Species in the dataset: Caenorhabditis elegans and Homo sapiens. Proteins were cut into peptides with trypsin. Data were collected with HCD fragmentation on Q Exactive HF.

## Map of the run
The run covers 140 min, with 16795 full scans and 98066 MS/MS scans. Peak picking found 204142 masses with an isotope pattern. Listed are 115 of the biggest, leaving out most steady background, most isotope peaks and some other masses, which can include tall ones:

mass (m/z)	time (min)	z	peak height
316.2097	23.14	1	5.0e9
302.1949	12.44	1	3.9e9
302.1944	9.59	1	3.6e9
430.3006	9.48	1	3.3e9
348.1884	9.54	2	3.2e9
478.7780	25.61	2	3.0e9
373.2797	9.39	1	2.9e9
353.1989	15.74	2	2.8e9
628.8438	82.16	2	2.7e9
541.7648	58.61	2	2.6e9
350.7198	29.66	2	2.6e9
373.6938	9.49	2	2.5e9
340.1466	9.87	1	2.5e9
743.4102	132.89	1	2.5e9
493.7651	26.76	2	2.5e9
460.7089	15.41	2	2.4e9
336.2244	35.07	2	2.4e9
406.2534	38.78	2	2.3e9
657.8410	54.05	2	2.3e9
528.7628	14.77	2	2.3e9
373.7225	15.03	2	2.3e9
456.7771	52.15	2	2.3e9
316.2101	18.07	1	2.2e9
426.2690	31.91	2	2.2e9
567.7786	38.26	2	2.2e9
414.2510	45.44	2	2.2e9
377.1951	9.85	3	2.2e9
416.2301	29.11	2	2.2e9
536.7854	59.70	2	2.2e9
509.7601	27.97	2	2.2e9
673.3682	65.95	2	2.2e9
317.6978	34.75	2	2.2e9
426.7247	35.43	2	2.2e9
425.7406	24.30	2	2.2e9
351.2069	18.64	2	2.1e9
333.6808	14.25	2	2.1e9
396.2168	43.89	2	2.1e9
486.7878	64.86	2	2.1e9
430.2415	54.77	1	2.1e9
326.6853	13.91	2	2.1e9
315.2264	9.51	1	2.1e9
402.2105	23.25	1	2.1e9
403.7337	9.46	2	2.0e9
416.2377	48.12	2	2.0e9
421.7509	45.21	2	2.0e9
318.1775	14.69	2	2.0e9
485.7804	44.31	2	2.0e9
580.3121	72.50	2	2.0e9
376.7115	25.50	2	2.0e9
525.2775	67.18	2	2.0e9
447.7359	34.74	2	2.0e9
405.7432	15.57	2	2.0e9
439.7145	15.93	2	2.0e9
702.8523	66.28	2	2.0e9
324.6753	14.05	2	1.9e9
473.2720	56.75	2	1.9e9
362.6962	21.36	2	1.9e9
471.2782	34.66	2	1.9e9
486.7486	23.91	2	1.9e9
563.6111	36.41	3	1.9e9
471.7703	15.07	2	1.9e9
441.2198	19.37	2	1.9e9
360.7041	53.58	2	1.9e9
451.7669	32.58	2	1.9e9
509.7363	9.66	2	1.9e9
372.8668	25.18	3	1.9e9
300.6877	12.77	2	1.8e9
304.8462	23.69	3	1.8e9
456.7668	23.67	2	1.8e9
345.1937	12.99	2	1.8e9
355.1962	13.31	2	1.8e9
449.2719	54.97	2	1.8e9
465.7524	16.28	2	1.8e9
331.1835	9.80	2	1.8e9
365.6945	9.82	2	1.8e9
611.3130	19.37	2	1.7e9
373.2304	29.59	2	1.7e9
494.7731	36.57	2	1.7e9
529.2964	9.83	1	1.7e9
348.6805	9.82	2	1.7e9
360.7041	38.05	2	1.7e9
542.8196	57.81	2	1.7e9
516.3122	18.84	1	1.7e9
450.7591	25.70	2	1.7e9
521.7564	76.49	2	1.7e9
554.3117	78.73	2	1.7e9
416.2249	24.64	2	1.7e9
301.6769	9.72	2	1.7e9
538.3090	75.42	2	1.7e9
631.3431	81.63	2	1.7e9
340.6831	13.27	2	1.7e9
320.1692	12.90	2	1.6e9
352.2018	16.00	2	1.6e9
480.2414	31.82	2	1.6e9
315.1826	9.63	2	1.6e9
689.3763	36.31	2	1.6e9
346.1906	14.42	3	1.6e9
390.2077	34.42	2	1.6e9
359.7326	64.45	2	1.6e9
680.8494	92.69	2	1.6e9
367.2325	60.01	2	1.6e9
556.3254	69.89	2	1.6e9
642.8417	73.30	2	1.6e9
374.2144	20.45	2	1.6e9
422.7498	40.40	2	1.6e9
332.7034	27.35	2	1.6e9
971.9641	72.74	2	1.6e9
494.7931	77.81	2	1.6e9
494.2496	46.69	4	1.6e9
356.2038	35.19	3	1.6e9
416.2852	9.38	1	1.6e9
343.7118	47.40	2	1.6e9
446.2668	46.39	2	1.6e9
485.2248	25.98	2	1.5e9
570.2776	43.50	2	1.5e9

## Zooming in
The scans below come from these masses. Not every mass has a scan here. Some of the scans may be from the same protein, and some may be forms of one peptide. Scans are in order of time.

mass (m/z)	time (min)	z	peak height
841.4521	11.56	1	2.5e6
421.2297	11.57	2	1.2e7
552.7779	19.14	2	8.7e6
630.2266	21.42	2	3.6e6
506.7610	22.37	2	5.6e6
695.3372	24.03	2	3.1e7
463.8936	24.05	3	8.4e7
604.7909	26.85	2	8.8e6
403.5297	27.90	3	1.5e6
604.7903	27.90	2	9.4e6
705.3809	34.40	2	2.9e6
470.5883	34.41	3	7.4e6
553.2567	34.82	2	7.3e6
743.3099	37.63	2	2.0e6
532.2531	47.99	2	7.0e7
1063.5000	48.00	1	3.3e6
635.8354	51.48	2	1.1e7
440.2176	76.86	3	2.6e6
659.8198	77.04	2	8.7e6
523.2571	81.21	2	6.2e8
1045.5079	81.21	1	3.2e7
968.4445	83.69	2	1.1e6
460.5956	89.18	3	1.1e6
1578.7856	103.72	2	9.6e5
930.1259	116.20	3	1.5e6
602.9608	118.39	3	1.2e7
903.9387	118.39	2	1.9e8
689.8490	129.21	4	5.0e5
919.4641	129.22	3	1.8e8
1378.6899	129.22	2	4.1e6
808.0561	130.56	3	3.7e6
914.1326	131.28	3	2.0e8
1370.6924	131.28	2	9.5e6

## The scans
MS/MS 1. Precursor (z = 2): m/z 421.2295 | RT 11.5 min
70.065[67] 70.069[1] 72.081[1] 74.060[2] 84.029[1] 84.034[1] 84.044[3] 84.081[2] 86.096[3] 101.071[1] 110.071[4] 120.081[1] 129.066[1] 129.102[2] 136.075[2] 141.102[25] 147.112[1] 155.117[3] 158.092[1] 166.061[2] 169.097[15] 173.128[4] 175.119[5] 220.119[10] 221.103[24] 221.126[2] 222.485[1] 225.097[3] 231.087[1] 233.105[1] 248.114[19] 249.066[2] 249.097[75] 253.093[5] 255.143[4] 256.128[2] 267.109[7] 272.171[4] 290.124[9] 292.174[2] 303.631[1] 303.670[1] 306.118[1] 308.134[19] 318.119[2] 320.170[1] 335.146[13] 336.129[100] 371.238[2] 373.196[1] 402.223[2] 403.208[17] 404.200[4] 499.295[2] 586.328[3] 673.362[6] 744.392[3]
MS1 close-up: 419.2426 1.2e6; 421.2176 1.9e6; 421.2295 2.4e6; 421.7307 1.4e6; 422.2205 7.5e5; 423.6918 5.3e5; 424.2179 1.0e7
Candidate peptides:
  PASSQVPR (prob. 0.95)
Source protein: Polyadenylate-binding protein 1 (PABPC1, P11940, Homo sapiens) (or a close relative)
What each peak is: Imm-P at 70.07 | a2 at 141.10 | b2 at 169.10 | y6 at 673.36 | y1 at 175.12 | y2 at 272.17 | y2-NH3 at 255.14 | Imm-Q-NH3 at 84.04 | y7 at 744.39 | y5 at 586.33 | b3 at 256.13 | y4 at 499.30 | y3 at 371.24 | Imm-Q at 101.07 | Imm-V at 72.08 | y1-NH3 at 158.09

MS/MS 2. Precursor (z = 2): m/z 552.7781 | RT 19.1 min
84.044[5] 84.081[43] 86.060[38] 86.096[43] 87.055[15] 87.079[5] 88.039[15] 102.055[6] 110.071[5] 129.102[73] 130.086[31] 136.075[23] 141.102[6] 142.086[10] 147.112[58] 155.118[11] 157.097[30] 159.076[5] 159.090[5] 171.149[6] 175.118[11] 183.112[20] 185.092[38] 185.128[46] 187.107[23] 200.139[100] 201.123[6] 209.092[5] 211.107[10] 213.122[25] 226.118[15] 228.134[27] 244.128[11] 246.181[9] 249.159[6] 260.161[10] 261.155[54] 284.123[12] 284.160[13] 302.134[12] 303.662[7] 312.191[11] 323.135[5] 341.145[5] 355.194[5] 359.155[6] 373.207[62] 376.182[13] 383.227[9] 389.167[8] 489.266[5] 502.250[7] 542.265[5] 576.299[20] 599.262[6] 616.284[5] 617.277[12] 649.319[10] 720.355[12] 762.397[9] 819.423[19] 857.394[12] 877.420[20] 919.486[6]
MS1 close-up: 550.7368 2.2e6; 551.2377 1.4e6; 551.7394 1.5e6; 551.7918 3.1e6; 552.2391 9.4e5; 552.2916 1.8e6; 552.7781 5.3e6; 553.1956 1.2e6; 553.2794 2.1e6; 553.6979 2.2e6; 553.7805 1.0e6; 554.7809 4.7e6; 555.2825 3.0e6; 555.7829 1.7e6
Candidate peptides:
  NLDK[+58.0055]SIDNK (prob. 0.75)
Source protein: Polyadenylate-binding protein 1 (PABPC1, P11940, Homo sapiens) (or a close relative), if the peptide is right
What each peak is: a2 at 200.14 | y1-H2O at 129.10 | y1 at 147.11 | y2 at 261.16 | Imm-L/I at 86.10 | Imm-K-NH3 at 84.08 | y1-NH3 at 130.09 | b2 at 228.13 | y5 at 576.30 | y7 at 877.42 | a1 at 87.06 | Imm-D at 88.04 | y3 at 376.18 | y2-NH3 at 244.13 | b2-NH3 at 211.11 | y6 at 762.40 | internal DK[+58.0055]S at 389.17 | internal LDK[+58.0055]S at 502.25 | y3-NH3 at 359.16 | b5-NH3 at 599.26 | y4 at 489.27

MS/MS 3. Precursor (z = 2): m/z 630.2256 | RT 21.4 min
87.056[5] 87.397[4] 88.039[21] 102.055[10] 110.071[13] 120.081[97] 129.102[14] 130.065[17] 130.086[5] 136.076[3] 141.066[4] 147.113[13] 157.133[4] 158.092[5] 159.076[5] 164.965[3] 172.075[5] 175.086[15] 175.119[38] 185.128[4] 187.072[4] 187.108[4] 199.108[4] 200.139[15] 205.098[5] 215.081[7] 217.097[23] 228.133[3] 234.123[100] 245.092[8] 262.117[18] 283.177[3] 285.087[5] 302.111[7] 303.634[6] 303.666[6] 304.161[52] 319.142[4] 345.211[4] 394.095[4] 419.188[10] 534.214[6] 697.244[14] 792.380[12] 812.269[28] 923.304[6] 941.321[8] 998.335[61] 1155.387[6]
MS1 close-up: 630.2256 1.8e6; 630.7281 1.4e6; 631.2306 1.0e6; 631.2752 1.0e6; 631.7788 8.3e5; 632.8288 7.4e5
Candidate peptides:
  NFGEDM[+31.9898]DDER (prob. 0.90)
Source protein: Polyadenylate-binding protein 1 (PABPC1, P11940, Homo sapiens) (or a close relative)
What each peak is: a2 at 234.12 | Imm-F at 120.08 | y8 at 998.34 | y2 at 304.16 | y1 at 175.12 | y6 at 812.27 | Imm-D at 88.04 | b2 at 262.12 | y5 at 697.24 | Imm-E at 102.06 | y3 at 419.19 | b2-NH3 at 245.09 | y7 at 941.32 | b3-NH3 at 302.11 | y4 at 534.21 | y7-H2O at 923.30 | internal FG at 205.10 | y1-NH3 at 158.09 | internal GE-CO at 159.08 | a1 at 87.06 | internal GE at 187.07 | b3 at 319.14

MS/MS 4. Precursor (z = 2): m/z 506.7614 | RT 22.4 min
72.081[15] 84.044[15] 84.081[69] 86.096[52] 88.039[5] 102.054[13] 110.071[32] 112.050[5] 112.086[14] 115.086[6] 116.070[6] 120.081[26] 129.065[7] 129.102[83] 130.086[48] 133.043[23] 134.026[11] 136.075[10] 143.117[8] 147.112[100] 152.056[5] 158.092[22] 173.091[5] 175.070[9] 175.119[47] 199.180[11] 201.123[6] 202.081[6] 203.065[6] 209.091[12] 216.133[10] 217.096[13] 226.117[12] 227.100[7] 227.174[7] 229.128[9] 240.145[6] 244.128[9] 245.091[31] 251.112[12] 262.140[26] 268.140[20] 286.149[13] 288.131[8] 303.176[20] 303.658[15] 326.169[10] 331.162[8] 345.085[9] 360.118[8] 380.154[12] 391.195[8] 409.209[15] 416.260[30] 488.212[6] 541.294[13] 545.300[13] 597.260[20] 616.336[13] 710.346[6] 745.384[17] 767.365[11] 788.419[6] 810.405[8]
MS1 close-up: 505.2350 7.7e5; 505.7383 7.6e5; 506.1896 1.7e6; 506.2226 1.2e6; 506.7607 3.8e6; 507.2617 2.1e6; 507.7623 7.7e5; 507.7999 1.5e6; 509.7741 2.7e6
Candidate peptides:
  E[-18.0106]REAELGAR (prob. 0.90)
Source protein: Polyadenylate-binding protein 1 (PABPC1, P11940, Homo sapiens) (or a close relative)
What each peak is: Imm-L/I at 86.10 | y1 at 175.12 | y4 at 416.26 | y1-NH3 at 158.09 | b2 at 268.14 | b5 at 597.26 | y3 at 303.18 | y7 at 745.38 | a1 at 84.04 | Imm-R-NH3 at 112.09 | y6 at 616.34 | Imm-E at 102.05 | y5 at 545.30 | y3-NH3 at 286.15 | b3-NH3 at 380.15 | b2-NH3 at 251.11 | b7 at 767.37 | y2-NH3 at 229.13 | b6 at 710.35 | a2 at 240.15

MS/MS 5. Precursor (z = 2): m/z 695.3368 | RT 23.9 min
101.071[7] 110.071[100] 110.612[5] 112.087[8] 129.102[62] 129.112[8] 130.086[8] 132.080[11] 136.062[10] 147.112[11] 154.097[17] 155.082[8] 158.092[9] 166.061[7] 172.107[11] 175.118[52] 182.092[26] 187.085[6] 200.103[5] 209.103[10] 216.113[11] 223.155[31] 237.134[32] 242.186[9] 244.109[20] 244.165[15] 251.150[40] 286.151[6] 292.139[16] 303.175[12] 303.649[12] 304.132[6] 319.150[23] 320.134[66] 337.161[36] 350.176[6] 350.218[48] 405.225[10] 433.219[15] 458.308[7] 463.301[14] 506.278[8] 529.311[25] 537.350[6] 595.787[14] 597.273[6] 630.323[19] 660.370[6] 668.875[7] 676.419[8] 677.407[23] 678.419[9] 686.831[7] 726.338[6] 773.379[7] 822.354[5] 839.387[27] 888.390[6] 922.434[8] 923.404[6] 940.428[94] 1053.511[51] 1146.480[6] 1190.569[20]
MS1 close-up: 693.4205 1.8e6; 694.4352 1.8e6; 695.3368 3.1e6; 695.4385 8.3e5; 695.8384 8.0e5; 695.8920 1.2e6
Candidate peptides:
  QAHLTNQYMQR (prob. 0.99)
Source protein: Polyadenylate-binding protein 1 (PABPC1, P11940, Homo sapiens)
What each peak is: Imm-H at 110.07 | y7 at 940.43 | b3-NH3 at 320.13 | y1 at 175.12 | y8 at 1053.51 | internal HL at 251.15 | b3 at 337.16 | internal HL-CO at 223.16 | y6 at 839.39 | b2-H2O at 182.09 | b3-H2O at 319.15 | y9 at 1190.57 | b4-NH3 at 433.22 | y9^2 at 595.79 | y2 at 303.18 | a2 at 172.11 | internal AH at 209.10 | y1-NH3 at 158.09 | Imm-R at 129.11 | Imm-R-NH3 at 112.09 | a1 at 101.07 | y7-NH3 at 923.40 | y4 at 597.27 | y2-NH3 at 286.15 | y6-NH3 at 822.35 | b2 at 200.10

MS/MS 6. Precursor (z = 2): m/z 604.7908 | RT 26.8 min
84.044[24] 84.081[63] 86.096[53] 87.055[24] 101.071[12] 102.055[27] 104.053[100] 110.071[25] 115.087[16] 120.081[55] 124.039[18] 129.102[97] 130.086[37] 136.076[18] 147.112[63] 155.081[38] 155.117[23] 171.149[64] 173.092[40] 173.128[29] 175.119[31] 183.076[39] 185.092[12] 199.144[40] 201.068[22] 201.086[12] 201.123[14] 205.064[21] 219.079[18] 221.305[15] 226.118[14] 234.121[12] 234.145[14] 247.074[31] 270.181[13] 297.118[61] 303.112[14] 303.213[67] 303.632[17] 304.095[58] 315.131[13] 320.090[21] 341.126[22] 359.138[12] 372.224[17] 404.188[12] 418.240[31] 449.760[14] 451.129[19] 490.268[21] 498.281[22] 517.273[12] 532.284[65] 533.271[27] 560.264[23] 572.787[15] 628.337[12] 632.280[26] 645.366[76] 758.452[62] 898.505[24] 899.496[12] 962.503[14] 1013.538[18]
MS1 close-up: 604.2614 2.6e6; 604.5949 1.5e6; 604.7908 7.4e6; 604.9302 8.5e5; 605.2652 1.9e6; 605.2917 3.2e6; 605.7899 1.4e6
Candidate peptides:
  MN[+0.9840]GM[+15.9949]LLNDRK (prob. 0.80)
Source protein: Polyadenylate-binding protein 1 (PABPC1, P11940, Homo sapiens) (or a close relative), if the peptide is right
What each peak is: Imm-M at 104.05 | y1-H2O at 129.10 | y5 at 645.37 | y2 at 303.21 | y4 at 532.28 | Imm-K-NH3 at 84.08 | y1 at 147.11 | y6 at 758.45 | b3 at 304.10 | Imm-L/I at 86.10 | y1-NH3 at 130.09 | b2 at 247.07 | y3 at 418.24 | Imm-N at 87.06 | y8-CH4SO at 898.51 | internal N[+0.9840]GM[+15.9949] at 320.09 | b4 at 451.13 | y9-CH4SO at 1013.54 | a2 at 219.08 | p-CH4SO^2 at 572.79 | y8 at 962.50 | y5-NH3 at 628.34

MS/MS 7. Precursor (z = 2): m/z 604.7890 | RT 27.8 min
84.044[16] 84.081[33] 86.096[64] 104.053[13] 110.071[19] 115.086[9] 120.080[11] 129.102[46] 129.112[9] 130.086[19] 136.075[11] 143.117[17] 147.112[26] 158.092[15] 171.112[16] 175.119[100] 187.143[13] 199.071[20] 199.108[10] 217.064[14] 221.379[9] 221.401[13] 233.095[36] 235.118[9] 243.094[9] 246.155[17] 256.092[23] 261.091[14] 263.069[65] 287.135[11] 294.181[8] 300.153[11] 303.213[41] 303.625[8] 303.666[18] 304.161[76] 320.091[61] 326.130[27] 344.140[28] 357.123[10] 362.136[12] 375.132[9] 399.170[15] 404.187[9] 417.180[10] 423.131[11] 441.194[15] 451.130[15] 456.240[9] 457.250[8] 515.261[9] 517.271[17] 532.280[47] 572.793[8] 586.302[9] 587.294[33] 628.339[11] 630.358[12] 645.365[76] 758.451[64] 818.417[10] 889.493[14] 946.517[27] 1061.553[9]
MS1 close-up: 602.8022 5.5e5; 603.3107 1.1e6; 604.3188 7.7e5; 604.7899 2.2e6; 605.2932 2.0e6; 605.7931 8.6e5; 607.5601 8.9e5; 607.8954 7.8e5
Candidate peptides:
  M[+15.9949]N[+0.9840]GMLLNDRK (prob. 0.99)
Source protein: Polyadenylate-binding protein 1 (PABPC1, P11940, Homo sapiens) (or a close relative)
What each peak is: y5 at 645.37 | b2 at 263.07 | Imm-L/I at 86.10 | y6 at 758.45 | b3 at 320.09 | y4 at 532.28 | y1-H2O at 129.10 | y2 at 303.21 | Imm-K-NH3 at 84.08 | y8 at 946.52 | y1 at 147.11 | b3-CH4SO at 256.09 | b2-CH4SO at 199.07 | y1-NH3 at 130.09 | b4 at 451.13 | y7 at 889.49 | Imm-M at 104.05 | y5-NH3 at 628.34 | internal N[+0.9840]GML at 417.18 | y4-NH3 at 515.26 | Imm-R at 129.11 | p-CH4SO^2 at 572.79

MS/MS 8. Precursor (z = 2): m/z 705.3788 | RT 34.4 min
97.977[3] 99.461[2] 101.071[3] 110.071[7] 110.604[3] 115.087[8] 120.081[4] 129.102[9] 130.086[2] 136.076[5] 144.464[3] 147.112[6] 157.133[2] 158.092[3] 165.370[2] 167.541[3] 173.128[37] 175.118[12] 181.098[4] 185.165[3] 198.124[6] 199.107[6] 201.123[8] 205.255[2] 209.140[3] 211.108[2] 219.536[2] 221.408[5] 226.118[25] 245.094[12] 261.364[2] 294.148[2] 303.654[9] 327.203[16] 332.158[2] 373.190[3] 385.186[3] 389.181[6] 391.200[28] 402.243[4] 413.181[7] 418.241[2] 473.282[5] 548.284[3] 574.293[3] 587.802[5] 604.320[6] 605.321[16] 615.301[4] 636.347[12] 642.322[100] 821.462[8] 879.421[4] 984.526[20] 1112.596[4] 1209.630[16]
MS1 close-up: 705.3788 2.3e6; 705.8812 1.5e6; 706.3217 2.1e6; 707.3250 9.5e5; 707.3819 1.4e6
Candidate peptides:
  TVPQYK[+57.0215]YAAGVR (prob. 0.90)
Source protein: Polyadenylate-binding protein 1 (PABPC1, P11940, Homo sapiens)
What each peak is: a2 at 173.13 | y8 at 984.53 | y10^2 at 605.32 | y10 at 1209.63 | y1 at 175.12 | y6 at 636.35 | y7 at 821.46 | b2 at 201.12 | internal PQY at 389.18 | y5 at 473.28 | Imm-Y at 136.08 | y4 at 402.24 | y9 at 1112.60 | y9-NH3^2 at 548.28 | y1-NH3 at 158.09 | Imm-Q at 101.07 | internal PQYK[+57.0215] at 574.29

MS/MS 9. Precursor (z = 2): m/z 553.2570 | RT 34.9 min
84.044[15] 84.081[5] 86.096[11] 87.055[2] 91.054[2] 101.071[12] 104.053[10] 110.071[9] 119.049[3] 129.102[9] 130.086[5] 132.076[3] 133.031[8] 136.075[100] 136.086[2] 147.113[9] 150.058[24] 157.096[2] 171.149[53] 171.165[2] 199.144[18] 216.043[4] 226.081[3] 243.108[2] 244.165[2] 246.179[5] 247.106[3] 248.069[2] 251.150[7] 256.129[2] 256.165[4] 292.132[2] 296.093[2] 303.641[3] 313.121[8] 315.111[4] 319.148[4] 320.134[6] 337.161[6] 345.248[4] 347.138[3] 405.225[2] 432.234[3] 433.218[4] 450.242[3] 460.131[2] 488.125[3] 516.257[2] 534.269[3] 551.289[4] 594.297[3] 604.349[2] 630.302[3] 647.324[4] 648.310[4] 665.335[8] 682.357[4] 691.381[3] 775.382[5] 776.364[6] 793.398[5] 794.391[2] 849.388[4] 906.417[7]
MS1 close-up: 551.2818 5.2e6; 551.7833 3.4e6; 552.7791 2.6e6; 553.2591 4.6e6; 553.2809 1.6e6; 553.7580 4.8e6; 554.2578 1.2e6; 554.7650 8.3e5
Compared with scan 5, this peptide measures about 284.16 Da lighter. The peaks in common include that scan's b3. Shifted by that mass: that scan's y4 to 313.12 (y2 here), y9 to 906.42 (y7 here).
Candidate peptides:
  QAHLTNQYM (prob. 0.99)
Source protein: Polyadenylate-binding protein 1 (PABPC1, P11940, Homo sapiens)
What each peak is: Imm-Y at 136.08 | y1 at 150.06 | Imm-Q-NH3 at 84.04 | a1 at 101.07 | Imm-L/I at 86.10 | Imm-M at 104.05 | Imm-H at 110.07 | b6 at 665.34 | y2 at 313.12 | y7 at 906.42 | internal HL at 251.15 | b3 at 337.16 | b7-NH3 at 776.36 | b3-NH3 at 320.13 | b7 at 793.40 | b7-H2O at 775.38 | b6-NH3 at 648.31 | b5 at 551.29 | b4-NH3 at 433.22 | b3-H2O at 319.15 | b6-H2O at 647.32 | b4 at 450.24 | b5-NH3 at 534.27 | b4-H2O at 432.23 | Imm-N at 87.06 | internal NQ at 243.11

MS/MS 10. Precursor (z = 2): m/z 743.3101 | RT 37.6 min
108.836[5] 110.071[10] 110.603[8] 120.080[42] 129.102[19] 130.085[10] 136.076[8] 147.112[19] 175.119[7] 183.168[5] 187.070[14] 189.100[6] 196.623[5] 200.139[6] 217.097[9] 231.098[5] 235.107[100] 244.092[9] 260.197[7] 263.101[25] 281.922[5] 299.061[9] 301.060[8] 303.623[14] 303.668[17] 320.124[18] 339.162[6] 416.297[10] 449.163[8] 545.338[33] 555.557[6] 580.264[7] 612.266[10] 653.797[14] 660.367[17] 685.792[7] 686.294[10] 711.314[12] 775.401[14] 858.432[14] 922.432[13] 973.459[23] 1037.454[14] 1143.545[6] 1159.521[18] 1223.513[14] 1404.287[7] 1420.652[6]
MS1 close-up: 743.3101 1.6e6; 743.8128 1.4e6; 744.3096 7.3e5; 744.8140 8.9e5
Candidate peptides:
  N[+0.9840]FGEDM[+15.9949]DDERLK (prob. 0.98)
Source protein: Polyadenylate-binding protein 1 (PABPC1, P11940, Homo sapiens) (or a close relative)
What each peak is: a2 at 235.11 | Imm-F at 120.08 | y4 at 545.34 | b2 at 263.10 | y8-CH4SO at 973.46 | y1 at 147.11 | y1-H2O at 129.10 | b3 at 320.12 | y10-CH4SO at 1159.52 | y5 at 660.37 | y6 at 775.40 | internal GE at 187.07 | y11-CH4SO^2 at 653.80 | y7-CH4SO at 858.43 | y8 at 1037.45 | y10 at 1223.51 | y7 at 922.43 | p-CH4SO^2 at 711.31 | y1-NH3 at 130.09 | y11^2 iso1 at 686.29 | y3 at 416.30 | y10^2 at 612.27 | b4 at 449.16 | y11^2 at 685.79 | y2 at 260.20 | y10-CH4SO^2 at 580.26

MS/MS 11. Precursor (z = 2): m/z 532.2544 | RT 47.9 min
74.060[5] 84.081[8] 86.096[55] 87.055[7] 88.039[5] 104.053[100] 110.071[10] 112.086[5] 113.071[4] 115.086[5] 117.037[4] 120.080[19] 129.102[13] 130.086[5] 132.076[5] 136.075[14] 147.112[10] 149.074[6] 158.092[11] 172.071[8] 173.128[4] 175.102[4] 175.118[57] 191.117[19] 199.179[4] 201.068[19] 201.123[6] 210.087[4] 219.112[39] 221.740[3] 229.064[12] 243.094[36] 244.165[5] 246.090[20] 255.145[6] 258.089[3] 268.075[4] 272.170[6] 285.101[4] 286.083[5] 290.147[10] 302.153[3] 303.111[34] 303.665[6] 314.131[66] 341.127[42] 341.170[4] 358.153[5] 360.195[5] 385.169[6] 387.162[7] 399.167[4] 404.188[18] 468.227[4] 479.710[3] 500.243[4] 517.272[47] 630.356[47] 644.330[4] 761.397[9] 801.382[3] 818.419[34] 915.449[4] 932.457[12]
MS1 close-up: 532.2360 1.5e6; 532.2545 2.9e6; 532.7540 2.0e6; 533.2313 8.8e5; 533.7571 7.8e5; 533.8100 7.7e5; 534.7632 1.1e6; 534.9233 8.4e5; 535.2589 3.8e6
Candidate peptides:
  MNGMLLNDR (prob. 0.99)
Source protein: Polyadenylate-binding protein 1 (PABPC1, P11940, Homo sapiens) (or a close relative)
What each peak is: Imm-M at 104.05 | y1 at 175.12 | Imm-L/I at 86.10 | y5 at 630.36 | y4 at 517.27 | b3 at 303.11 | y7 at 818.42 | b2 at 246.09 | y3 at 404.19 | y8 at 932.46 | b2-NH3 at 229.06 | y1-NH3 at 158.09 | y2 at 290.15 | y6 at 761.40 | internal NG at 172.07 | y3-NH3 at 387.16 | Imm-N at 87.06 | Imm-D at 88.04 | b3-NH3 at 286.08 | Imm-R-NH3 at 112.09 | b3-H2O at 285.10 | y4-NH3 at 500.24 | internal GML at 302.15

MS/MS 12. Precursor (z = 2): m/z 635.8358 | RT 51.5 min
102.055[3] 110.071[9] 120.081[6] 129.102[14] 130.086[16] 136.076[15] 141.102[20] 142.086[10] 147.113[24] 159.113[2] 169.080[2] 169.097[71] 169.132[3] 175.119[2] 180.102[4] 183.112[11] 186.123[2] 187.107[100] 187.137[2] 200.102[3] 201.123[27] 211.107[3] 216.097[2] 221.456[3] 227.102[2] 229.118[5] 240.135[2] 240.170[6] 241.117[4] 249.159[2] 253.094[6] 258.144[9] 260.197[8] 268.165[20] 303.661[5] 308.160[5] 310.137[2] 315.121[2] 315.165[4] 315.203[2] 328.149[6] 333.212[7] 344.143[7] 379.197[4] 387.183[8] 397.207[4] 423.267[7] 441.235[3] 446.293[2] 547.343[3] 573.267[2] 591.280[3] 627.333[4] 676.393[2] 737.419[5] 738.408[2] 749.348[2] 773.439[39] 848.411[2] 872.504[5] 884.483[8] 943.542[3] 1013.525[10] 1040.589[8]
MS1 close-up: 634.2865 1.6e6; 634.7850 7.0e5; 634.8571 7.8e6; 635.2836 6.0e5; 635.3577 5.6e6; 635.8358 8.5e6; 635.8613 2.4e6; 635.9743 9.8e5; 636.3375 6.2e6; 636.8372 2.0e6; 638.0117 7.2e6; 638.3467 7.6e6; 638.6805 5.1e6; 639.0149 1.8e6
Candidate peptides:
  AK[+58.0055]EFTNVYIK (prob. 0.75)
Source protein: Polyadenylate-binding protein 1 (PABPC1, P11940, Homo sapiens) (or a close relative), if the peptide is right
What each peak is: y1 at 147.11 | y1-NH3 at 130.09 | Imm-Y at 136.08 | y1-H2O at 129.10 | y8 at 1013.53 | b2 at 258.14 | b3 at 387.18 | y2 at 260.20 | y7 at 884.48 | y3 at 423.27 | Imm-F at 120.08 | y6 at 737.42 | b2-NH3 at 241.12 | internal TNV at 315.17 | p-NH3^2 at 627.33 | Imm-E at 102.06 | b2-H2O at 240.14 | b7 at 848.41 | b6 at 749.35

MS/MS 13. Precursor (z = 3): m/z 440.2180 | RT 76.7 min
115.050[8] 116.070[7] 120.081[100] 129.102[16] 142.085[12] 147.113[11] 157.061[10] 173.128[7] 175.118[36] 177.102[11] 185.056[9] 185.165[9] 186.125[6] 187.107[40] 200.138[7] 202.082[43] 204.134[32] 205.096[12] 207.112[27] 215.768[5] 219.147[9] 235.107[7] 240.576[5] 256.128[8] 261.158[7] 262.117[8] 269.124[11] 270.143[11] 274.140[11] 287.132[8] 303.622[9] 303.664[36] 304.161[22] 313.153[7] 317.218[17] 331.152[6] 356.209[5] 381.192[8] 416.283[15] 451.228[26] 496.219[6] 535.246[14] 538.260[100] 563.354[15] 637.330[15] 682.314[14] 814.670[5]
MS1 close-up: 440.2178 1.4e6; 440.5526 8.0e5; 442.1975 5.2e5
Candidate peptides:
  SK[+58.0055]GFGFVSFER (prob. 0.70)
Source protein: Polyadenylate-binding protein 1 (PABPC1, P11940, Homo sapiens) (or a close relative), if the peptide is right
What each peak is: y4 at 538.26 | Imm-F at 120.08 | internal VS at 187.11 | y1 at 175.12 | internal SF-CO at 207.11 | y3 at 451.23 | y2 at 304.16 | y5 at 637.33 | b5 at 535.25 | b6 at 682.31 | internal GF at 205.10 | b2 at 274.14 | internal GF-CO at 177.10 | y2-NH3 at 287.13 | internal GFG at 262.12 | b2-H2O at 256.13 | b3-H2O at 313.15 | internal SF at 235.11

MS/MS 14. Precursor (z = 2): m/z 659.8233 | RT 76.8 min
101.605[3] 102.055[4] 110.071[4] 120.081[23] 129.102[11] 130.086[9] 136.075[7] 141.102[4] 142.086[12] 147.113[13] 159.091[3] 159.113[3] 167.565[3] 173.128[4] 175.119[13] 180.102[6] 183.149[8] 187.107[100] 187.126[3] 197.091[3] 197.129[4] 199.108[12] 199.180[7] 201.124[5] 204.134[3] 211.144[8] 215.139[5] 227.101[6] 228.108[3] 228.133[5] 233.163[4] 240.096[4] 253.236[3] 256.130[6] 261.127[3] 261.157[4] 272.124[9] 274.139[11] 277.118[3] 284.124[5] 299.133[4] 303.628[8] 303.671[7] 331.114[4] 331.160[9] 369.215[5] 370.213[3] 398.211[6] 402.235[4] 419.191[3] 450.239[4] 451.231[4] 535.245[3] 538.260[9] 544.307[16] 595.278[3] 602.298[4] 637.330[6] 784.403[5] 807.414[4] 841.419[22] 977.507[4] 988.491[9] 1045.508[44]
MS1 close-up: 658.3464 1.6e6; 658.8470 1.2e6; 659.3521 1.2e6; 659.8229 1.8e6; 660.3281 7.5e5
Candidate peptides:
  SK[+58.0055]GFGFVSFER (prob. 0.75)
Source protein: Polyadenylate-binding protein 1 (PABPC1, P11940, Homo sapiens) (or a close relative), if the peptide is right
What each peak is: y9 at 1045.51 | Imm-F at 120.08 | y7 at 841.42 | y1 at 175.12 | b2 at 274.14 | y4 at 538.26 | b3 at 331.16 | y8 at 988.49 | b2-H2O at 256.13 | y5 at 637.33 | y6 at 784.40 | Imm-E at 102.06 | y3 at 451.23 | b5 at 535.25

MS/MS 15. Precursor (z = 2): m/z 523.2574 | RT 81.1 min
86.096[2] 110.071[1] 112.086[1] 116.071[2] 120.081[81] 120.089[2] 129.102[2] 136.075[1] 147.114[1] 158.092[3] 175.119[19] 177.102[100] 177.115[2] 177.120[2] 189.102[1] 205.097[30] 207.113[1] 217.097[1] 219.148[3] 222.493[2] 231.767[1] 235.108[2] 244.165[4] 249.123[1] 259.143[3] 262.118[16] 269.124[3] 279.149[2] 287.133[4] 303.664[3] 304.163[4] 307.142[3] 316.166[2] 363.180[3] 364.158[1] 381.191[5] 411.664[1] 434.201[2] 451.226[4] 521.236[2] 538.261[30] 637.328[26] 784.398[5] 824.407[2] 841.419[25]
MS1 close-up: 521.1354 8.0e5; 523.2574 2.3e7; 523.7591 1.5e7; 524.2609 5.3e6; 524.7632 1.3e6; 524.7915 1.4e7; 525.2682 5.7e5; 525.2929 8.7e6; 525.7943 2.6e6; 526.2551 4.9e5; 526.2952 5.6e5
Candidate peptides:
  GFGFVSFER (prob. 0.99)
Source protein: Polyadenylate-binding protein 1 (PABPC1, P11940, Homo sapiens) (or a close relative)
What each peak is: a2 at 177.10 | Imm-F at 120.08 | y4 at 538.26 | b2 at 205.10 | y5 at 637.33 | y7 at 841.42 | y1 at 175.12 | b3 at 262.12 | y6 at 784.40 | y2-NH3 at 287.13 | y3 at 451.23 | y2 at 304.16 | y1-NH3 at 158.09 | y3-NH3 at 434.20 | internal SF at 235.11 | y4-NH3 at 521.24 | internal SF-H2O at 217.10 | internal SF-CO at 207.11 | Imm-R-NH3 at 112.09

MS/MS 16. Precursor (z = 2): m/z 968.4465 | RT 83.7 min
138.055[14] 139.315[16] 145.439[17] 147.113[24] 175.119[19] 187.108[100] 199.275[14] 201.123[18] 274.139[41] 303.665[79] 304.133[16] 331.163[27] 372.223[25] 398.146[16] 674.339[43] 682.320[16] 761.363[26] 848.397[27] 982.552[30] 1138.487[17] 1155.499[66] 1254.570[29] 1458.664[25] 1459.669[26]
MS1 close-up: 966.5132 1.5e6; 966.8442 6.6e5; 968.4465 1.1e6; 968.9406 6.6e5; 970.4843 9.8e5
Candidate peptides:
  SK[+58.0055]GFGFVC[+57.0215]FSSPEEATK (prob. 0.75)
Source protein: Polyadenylate-binding protein 1 (PABPC1, P11940, Homo sapiens) (or a close relative), if the peptide is right
What each peak is: y10 at 1155.50 | y6 at 674.34 | b2 at 274.14 | y11 at 1254.57 | y8 at 848.40 | b3 at 331.16 | y13 iso1 at 1459.67 | y7 at 761.36 | y13 at 1458.66 | y1 at 147.11 | y10-NH3 at 1138.49 | b6 at 682.32

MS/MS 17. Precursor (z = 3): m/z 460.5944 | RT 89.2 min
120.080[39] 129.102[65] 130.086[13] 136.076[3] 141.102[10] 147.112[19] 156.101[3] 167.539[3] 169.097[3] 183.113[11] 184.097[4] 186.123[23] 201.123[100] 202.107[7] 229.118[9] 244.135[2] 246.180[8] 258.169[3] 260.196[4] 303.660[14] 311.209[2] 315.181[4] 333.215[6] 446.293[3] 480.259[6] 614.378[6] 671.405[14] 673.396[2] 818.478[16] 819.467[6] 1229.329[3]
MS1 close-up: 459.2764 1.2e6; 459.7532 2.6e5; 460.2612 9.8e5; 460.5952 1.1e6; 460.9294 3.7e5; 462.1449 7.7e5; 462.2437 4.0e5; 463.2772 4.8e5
Candidate peptides:
  DLFGKFGPALSVK picked at isotope +1 (prob. 0.99)
Source protein: Polyadenylate-binding protein 1 (PABPC1, P11940, Homo sapiens) (or a close relative)
What each peak is: a2 at 201.12 | y1-H2O at 129.10 | Imm-F at 120.08 | internal GK at 186.12 | y1 at 147.11 | y8 at 818.48 | y7 at 671.41 | y1-NH3 at 130.09 | internal PA-CO at 141.10 | b2 at 229.12 | y2 at 246.18 | y3 at 333.22 | internal FGKF at 480.26 | y6 at 614.38 | internal PA at 169.10 | y4 at 446.29

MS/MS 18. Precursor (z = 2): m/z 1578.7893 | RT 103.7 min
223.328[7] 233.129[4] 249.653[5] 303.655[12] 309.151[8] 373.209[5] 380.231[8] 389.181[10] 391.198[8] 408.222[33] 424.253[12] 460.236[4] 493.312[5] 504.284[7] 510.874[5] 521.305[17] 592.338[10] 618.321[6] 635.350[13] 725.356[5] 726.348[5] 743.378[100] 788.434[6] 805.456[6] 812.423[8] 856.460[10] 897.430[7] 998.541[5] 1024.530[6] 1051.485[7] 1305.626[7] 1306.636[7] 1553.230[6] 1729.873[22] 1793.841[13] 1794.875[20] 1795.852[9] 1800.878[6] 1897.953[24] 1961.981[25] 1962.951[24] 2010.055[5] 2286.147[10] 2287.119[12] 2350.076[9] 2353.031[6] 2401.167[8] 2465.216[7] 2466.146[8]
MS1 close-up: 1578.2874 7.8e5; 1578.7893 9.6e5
Candidate peptides:
  AVPNPVINPYQPAPPSGYFM[+15.9949]AAIPQTQNR picked at isotope +2 (prob. 0.55)
Source protein: Polyadenylate-binding protein 1 (PABPC1, P11940, Homo sapiens), if the peptide is right
What each peak is: y6 at 743.38 | internal VPNP at 408.22 | y18 at 1961.98 | y18-CH4SO at 1897.95 | y16-CH4SO at 1729.87 | internal PNPVI at 521.31 | internal PNPVIN at 635.35 | y16 at 1793.84 | internal NPVI at 424.25 | y7 at 856.46 | internal PYQ at 389.18 | y16^2 at 897.43 | b8 at 805.46 | b8-NH3 at 788.43 | y9 at 998.54 | y6-NH3 at 726.35 | y6-H2O at 725.36

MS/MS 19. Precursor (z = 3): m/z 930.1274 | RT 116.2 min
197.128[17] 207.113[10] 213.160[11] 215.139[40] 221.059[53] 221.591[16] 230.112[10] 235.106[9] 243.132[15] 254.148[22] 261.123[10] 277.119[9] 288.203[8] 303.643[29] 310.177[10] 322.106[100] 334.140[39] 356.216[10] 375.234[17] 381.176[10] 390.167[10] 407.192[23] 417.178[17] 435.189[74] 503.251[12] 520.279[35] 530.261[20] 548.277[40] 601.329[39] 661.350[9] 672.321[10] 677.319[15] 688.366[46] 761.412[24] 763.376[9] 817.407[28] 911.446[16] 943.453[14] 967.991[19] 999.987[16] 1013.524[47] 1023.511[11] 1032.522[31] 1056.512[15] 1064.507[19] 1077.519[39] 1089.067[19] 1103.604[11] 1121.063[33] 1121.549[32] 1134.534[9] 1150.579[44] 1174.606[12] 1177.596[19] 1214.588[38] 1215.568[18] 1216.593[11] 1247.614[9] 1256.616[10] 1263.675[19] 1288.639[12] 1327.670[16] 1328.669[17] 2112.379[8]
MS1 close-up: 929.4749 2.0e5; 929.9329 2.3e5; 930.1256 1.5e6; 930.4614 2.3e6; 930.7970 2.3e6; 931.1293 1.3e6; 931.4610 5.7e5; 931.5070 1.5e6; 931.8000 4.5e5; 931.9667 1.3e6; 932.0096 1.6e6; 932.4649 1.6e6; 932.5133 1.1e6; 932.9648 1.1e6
Candidate peptides:
  ITGM[+31.9898]LLEIDNSELLHM[+15.9949]LESPESLR (prob. 0.90)
Source protein: Polyadenylate-binding protein 1 (PABPC1, P11940, Homo sapiens) (or a close relative)
What each peak is: internal TGM[+31.9898] at 322.11 | b4 at 435.19 | internal GM[+31.9898] at 221.06 | y9-CH4SO at 1013.52 | y6 at 688.37 | y10-CH4SO at 1150.58 | b5 at 548.28 | b2 at 215.14 | y5 at 601.33 | y9 at 1077.52 | internal GM[+31.9898]L at 334.14 | y10 at 1214.59 | a5 at 520.28 | y19^2 at 1121.06 | y18-CH4SO^2 at 1032.52 | y7 at 817.41 | a4 at 407.19 | b3-H2O at 254.15 | b5-H2O at 530.26 | y11-CH4SO at 1263.68 | y17-CH4SO^2 at 967.99 | y18^2 at 1064.51 | y20^2 at 1177.60 | y3 at 375.23 | y11 iso1 at 1328.67 | b4-H2O at 417.18 | b2-H2O at 197.13 | y17^2 at 999.99 | y11 at 1327.67 | y16-CH4SO^2 at 911.45 | internal LE at 243.13 | y16^2 at 943.45 | internal M[+15.9949]LE at 390.17 | internal LLE at 356.22 | b20-NH3^2 at 1134.53 | b6 at 661.35 | internal M[+31.9898]L at 277.12 | y2 at 288.20

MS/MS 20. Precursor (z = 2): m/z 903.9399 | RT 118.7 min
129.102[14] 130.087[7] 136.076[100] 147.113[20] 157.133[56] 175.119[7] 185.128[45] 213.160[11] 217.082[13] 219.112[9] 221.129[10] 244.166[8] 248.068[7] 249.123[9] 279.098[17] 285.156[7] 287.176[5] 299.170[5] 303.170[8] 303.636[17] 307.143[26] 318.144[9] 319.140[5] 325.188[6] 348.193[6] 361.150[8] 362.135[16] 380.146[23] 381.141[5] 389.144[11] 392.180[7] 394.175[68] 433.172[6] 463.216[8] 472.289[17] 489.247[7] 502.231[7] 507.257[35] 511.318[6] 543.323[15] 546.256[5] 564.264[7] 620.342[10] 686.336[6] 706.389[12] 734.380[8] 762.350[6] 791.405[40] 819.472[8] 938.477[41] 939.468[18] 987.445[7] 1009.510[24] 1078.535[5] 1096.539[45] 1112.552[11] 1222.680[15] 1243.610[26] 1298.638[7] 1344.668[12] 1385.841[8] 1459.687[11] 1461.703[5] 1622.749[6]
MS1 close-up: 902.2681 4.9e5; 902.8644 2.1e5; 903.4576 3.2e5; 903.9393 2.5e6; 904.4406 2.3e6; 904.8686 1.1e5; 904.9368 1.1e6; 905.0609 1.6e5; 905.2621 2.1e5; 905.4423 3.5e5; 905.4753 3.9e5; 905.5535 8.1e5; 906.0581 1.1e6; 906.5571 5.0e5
Candidate peptides:
  ALYDTFSAFGNILSC[+57.0215]K (prob. 0.99)
Source protein: Polyadenylate-binding protein 1 (PABPC1, P11940, Homo sapiens) (or a close relative)
What each peak is: Imm-Y at 136.08 | y3 at 394.18 | a2 at 157.13 | b2 at 185.13 | y10 at 1096.54 | y8 at 938.48 | y7 at 791.41 | y4 at 507.26 | y11 at 1243.61 | y2 at 307.14 | y9 at 1009.51 | internal YDT at 380.15 | y1 at 147.11 | internal YD at 279.10 | internal YDT-H2O at 362.14 | y1-H2O at 129.10 | internal DT at 217.08 | y12 at 1344.67 | y13 at 1459.69 | y5 at 620.34 | internal TF-CO at 221.13 | internal AF at 219.11 | internal TF at 249.12 | internal LSC[+57.0215] at 361.15 | y6 at 734.38 | b4 at 463.22 | internal GNI at 285.16 | internal SC[+57.0215] at 248.07 | internal LYD at 392.18 | b5 at 564.26 | y4-H2O at 489.25 | y1-NH3 at 130.09 | b3 at 348.19 | y14 at 1622.75 | b5-H2O at 546.26 | y10-H2O at 1078.54 | internal FGN at 319.14

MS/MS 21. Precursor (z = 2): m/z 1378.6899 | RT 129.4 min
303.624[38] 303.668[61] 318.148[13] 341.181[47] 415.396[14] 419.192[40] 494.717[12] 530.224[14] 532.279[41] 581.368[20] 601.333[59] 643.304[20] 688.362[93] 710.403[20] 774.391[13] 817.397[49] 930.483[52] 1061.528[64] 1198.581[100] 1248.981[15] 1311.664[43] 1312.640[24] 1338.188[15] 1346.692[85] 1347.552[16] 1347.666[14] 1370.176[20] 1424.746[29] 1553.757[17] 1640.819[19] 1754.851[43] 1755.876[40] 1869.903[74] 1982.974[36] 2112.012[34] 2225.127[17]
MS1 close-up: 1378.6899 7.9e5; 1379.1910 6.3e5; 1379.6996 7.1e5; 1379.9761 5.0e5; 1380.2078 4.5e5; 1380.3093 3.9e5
Relative to scan 19, this peptide measures about 32.00 Da lighter. Shared peaks include that scan's y5, y6 and y7.
Candidate peptides:
  ITGM[+15.9949]LLEIDNSELLHMLESPESLR (prob. 0.99)
Source protein: Polyadenylate-binding protein 1 (PABPC1, P11940, Homo sapiens) (or a close relative)
What each peak is: y10 at 1198.58 | y6 at 688.36 | p-CH4SO^2 at 1346.69 | y16 at 1869.90 | y9 at 1061.53 | y5 at 601.33 | y8 at 930.48 | y7 at 817.40 | y15 at 1754.85 | y11 at 1311.66 | b5 at 532.28 | b4 at 419.19 | y17 at 1982.97 | y18 at 2112.01 | y12 at 1424.75 | b7-CH4SO at 710.40 | p-NH3^2 at 1370.18 | y14 at 1640.82 | y19 at 2225.13 | internal GM[+15.9949]L at 318.15 | b7 at 774.39

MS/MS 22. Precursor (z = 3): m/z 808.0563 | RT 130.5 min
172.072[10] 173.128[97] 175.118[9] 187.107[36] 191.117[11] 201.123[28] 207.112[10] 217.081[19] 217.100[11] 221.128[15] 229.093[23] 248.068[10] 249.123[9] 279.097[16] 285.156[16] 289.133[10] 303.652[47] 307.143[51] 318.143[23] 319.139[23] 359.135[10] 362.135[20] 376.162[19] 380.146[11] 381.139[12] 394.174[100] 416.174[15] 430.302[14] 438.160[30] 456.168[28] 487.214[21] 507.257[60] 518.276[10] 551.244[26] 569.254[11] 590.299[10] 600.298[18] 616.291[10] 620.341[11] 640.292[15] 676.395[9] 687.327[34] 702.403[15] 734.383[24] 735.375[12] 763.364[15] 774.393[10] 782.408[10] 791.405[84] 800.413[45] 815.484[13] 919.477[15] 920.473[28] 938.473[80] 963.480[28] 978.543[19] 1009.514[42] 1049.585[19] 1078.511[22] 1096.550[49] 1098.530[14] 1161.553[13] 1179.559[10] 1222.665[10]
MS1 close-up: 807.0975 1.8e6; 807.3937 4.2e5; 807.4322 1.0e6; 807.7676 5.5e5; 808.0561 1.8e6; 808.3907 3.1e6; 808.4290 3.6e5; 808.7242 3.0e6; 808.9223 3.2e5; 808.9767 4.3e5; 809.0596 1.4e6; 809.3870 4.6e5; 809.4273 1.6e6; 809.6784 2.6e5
Relative to scan 20, this peptide measures about 615.28 Da heavier. Shared peaks include that scan's y3, y4, y5, y6, y7, y8, y9 and y10. Moved by the same mass: that scan's b2 to 800.41 (b7 here), b3 to 963.48 (b8 here), b4 to 1078.51 (b9 here), b5 to 1179.56 (b10 here).
Candidate peptides:
  SIDNK[+58.0055]ALYDTFSAFGNILSC[+57.0215]K (prob. 0.70)
Source protein: Polyadenylate-binding protein 1 (PABPC1, P11940, Homo sapiens) (or a close relative), if the peptide is right
What each peak is: y3 at 394.17 | a2 at 173.13 | y7 at 791.41 | y8 at 938.47 | y4 at 507.26 | y2 at 307.14 | y10 at 1096.55 | b7 at 800.41 | y9 at 1009.51 | b6 at 687.33 | b2 at 201.12 | b8 at 963.48 | y6 at 734.38 | internal FGN at 319.14 | b9 at 1078.51 | internal DNK[+58.0055]A at 487.21 | internal YDT-H2O at 362.14 | y3-H2O at 376.16 | internal DT at 217.08 | internal GNI at 285.16 | internal YD at 279.10 | internal TF-CO at 221.13 | internal DNK[+58.0055] at 416.17 | internal YDT at 380.15 | y5 at 620.34 | internal GN at 172.07 | b7-H2O at 782.41 | y2-H2O at 289.13 | b10 at 1179.56 | b5 at 616.29 | internal SC[+57.0215] at 248.07 | internal TF at 249.12

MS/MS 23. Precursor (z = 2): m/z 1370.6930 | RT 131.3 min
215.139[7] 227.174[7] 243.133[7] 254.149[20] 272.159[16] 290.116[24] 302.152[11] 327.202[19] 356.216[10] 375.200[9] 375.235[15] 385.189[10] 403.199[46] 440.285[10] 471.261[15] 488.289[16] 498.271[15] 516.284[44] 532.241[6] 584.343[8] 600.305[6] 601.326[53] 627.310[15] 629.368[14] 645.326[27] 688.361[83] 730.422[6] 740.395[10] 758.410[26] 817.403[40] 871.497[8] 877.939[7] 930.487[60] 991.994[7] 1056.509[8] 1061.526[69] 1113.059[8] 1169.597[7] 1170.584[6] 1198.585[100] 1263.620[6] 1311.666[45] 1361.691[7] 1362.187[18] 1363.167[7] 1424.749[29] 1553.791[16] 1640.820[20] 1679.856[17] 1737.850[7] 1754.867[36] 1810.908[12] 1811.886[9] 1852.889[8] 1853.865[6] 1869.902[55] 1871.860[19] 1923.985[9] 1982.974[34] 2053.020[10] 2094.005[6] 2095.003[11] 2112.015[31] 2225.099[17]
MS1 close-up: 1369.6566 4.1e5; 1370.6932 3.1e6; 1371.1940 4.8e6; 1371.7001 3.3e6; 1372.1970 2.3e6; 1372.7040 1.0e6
Compared with scan 21, this peptide measures about 15.99 Da lighter. Shared peaks include that scan's y11, y12, y14, y15, y16, y17, y18 and y19. Moved by the same mass: scan 21's b4 to 403.20, b5 to 516.28, b7 to 758.41.
Candidate peptides:
  ITGMLLEIDNSELLHMLESPESLR (prob. 0.99)
Source protein: Polyadenylate-binding protein 1 (PABPC1, P11940, Homo sapiens) (or a close relative)
What each peak is: y10 at 1198.59 | y6 at 688.36 | y9 at 1061.53 | y8 at 930.49 | y16 at 1869.90 | y5 at 601.33 | b4 at 403.20 | y11 at 1311.67 | b5 at 516.28 | y7 at 817.40 | y15 at 1754.87 | y17 at 1982.97 | y18 at 2112.02 | y12 at 1424.75 | b7 at 758.41 | internal TGM at 290.12 | b3-H2O at 254.15 | y14 at 1640.82 | p-NH3^2 at 1362.19 | y19 at 2225.10 | b15 at 1679.86 | y13 at 1553.79 | b3 at 272.16 | a5 at 488.29 | y3 at 375.24 | b5-H2O at 498.27 | b6 at 629.37 | b16 at 1810.91 | internal GML at 302.15 | y18-NH3 at 2095.00 | b18 at 2053.02 | b7-H2O at 740.40 | internal LLE at 356.22 | b4-H2O at 385.19 | b17 at 1923.99 | y19^2 at 1113.06 | y18^2 at 1056.51 | b8 at 871.50 | y17^2 at 991.99 | internal LE at 243.13 | y15-NH3 at 1737.85 | internal LL at 227.17 | b2 at 215.14 | y20^2 at 1169.60 | y15^2 at 877.94 | p-H2O^2 at 1361.69 | y22^2 at 1263.62 | y18-H2O at 2094.01

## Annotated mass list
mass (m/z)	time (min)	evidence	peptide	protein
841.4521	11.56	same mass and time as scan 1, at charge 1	PASSQVPR	PABPC1 (or a close relative)
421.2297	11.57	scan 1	PASSQVPR	PABPC1 (or a close relative)
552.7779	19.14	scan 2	NLDK[+58.0055]SIDNK (uncertain)	PABPC1 (or a close relative), if the peptide is right
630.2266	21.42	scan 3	NFGEDM[+31.9898]DDER	PABPC1 (or a close relative)
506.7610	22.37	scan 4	E[-18.0106]REAELGAR	PABPC1 (or a close relative)
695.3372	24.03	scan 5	QAHLTNQYMQR	PABPC1
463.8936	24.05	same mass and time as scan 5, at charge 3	QAHLTNQYMQR	PABPC1
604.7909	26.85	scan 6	MN[+0.9840]GM[+15.9949]LLNDRK (uncertain)	PABPC1 (or a close relative), if the peptide is right
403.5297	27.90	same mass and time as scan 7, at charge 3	M[+15.9949]N[+0.9840]GMLLNDRK	PABPC1 (or a close relative)
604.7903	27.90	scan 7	M[+15.9949]N[+0.9840]GMLLNDRK	PABPC1 (or a close relative)
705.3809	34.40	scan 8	TVPQYK[+57.0215]YAAGVR	PABPC1
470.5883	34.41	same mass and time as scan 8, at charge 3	TVPQYK[+57.0215]YAAGVR	PABPC1
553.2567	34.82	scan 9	QAHLTNQYM	PABPC1
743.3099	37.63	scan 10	N[+0.9840]FGEDM[+15.9949]DDERLK	PABPC1 (or a close relative)
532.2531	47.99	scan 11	MNGMLLNDR	PABPC1 (or a close relative)
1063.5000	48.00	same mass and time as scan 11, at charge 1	MNGMLLNDR	PABPC1 (or a close relative)
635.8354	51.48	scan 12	AK[+58.0055]EFTNVYIK (uncertain)	PABPC1 (or a close relative), if the peptide is right
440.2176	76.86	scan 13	SK[+58.0055]GFGFVSFER (uncertain)	PABPC1 (or a close relative), if the peptide is right
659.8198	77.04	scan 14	SK[+58.0055]GFGFVSFER (uncertain)	PABPC1 (or a close relative), if the peptide is right
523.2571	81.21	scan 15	GFGFVSFER	PABPC1 (or a close relative)
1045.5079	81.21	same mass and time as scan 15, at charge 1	GFGFVSFER	PABPC1 (or a close relative)
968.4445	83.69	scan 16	SK[+58.0055]GFGFVC[+57.0215]FSSPEEATK (uncertain)	PABPC1 (or a close relative), if the peptide is right
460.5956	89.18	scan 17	DLFGKFGPALSVK picked at isotope +1	PABPC1 (or a close relative)
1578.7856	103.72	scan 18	AVPNPVINPYQPAPPSGYFM[+15.9949]AAIPQTQNR picked at isotope +2 (uncertain)	PABPC1, if the peptide is right
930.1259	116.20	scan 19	ITGM[+31.9898]LLEIDNSELLHM[+15.9949]LESPESLR	PABPC1 (or a close relative)
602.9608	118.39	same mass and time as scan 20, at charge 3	ALYDTFSAFGNILSC[+57.0215]K	PABPC1 (or a close relative)
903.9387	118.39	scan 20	ALYDTFSAFGNILSC[+57.0215]K	PABPC1 (or a close relative)
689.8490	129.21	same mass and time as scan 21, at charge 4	ITGM[+15.9949]LLEIDNSELLHMLESPESLR	PABPC1 (or a close relative)
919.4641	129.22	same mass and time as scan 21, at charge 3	ITGM[+15.9949]LLEIDNSELLHMLESPESLR	PABPC1 (or a close relative)
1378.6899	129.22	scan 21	ITGM[+15.9949]LLEIDNSELLHMLESPESLR	PABPC1 (or a close relative)
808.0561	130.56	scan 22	SIDNK[+58.0055]ALYDTFSAFGNILSC[+57.0215]K (uncertain)	PABPC1 (or a close relative), if the peptide is right
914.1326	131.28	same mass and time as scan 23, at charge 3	ITGMLLEIDNSELLHMLESPESLR	PABPC1 (or a close relative)
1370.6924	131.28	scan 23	ITGMLLEIDNSELLHMLESPESLR	PABPC1 (or a close relative)

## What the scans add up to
- Scans 1, 3, 4, 5, 7, 8, 9, 10, 11, 15, 17, 19, 20, 21 and 23: 13 peptides of Polyadenylate-binding protein 1 (PABPC1, P11940, Homo sapiens). These scans cover residues 114-129, 158-167, 178-186, 197-221, 232-240, 375-385, 468-475, 507-518 and 581-604 of its 636 residues. 10 of the peptides could also come from a close relative. Scans 2, 6, 12, 13, 14, 16, 18 and 22 may belong here too.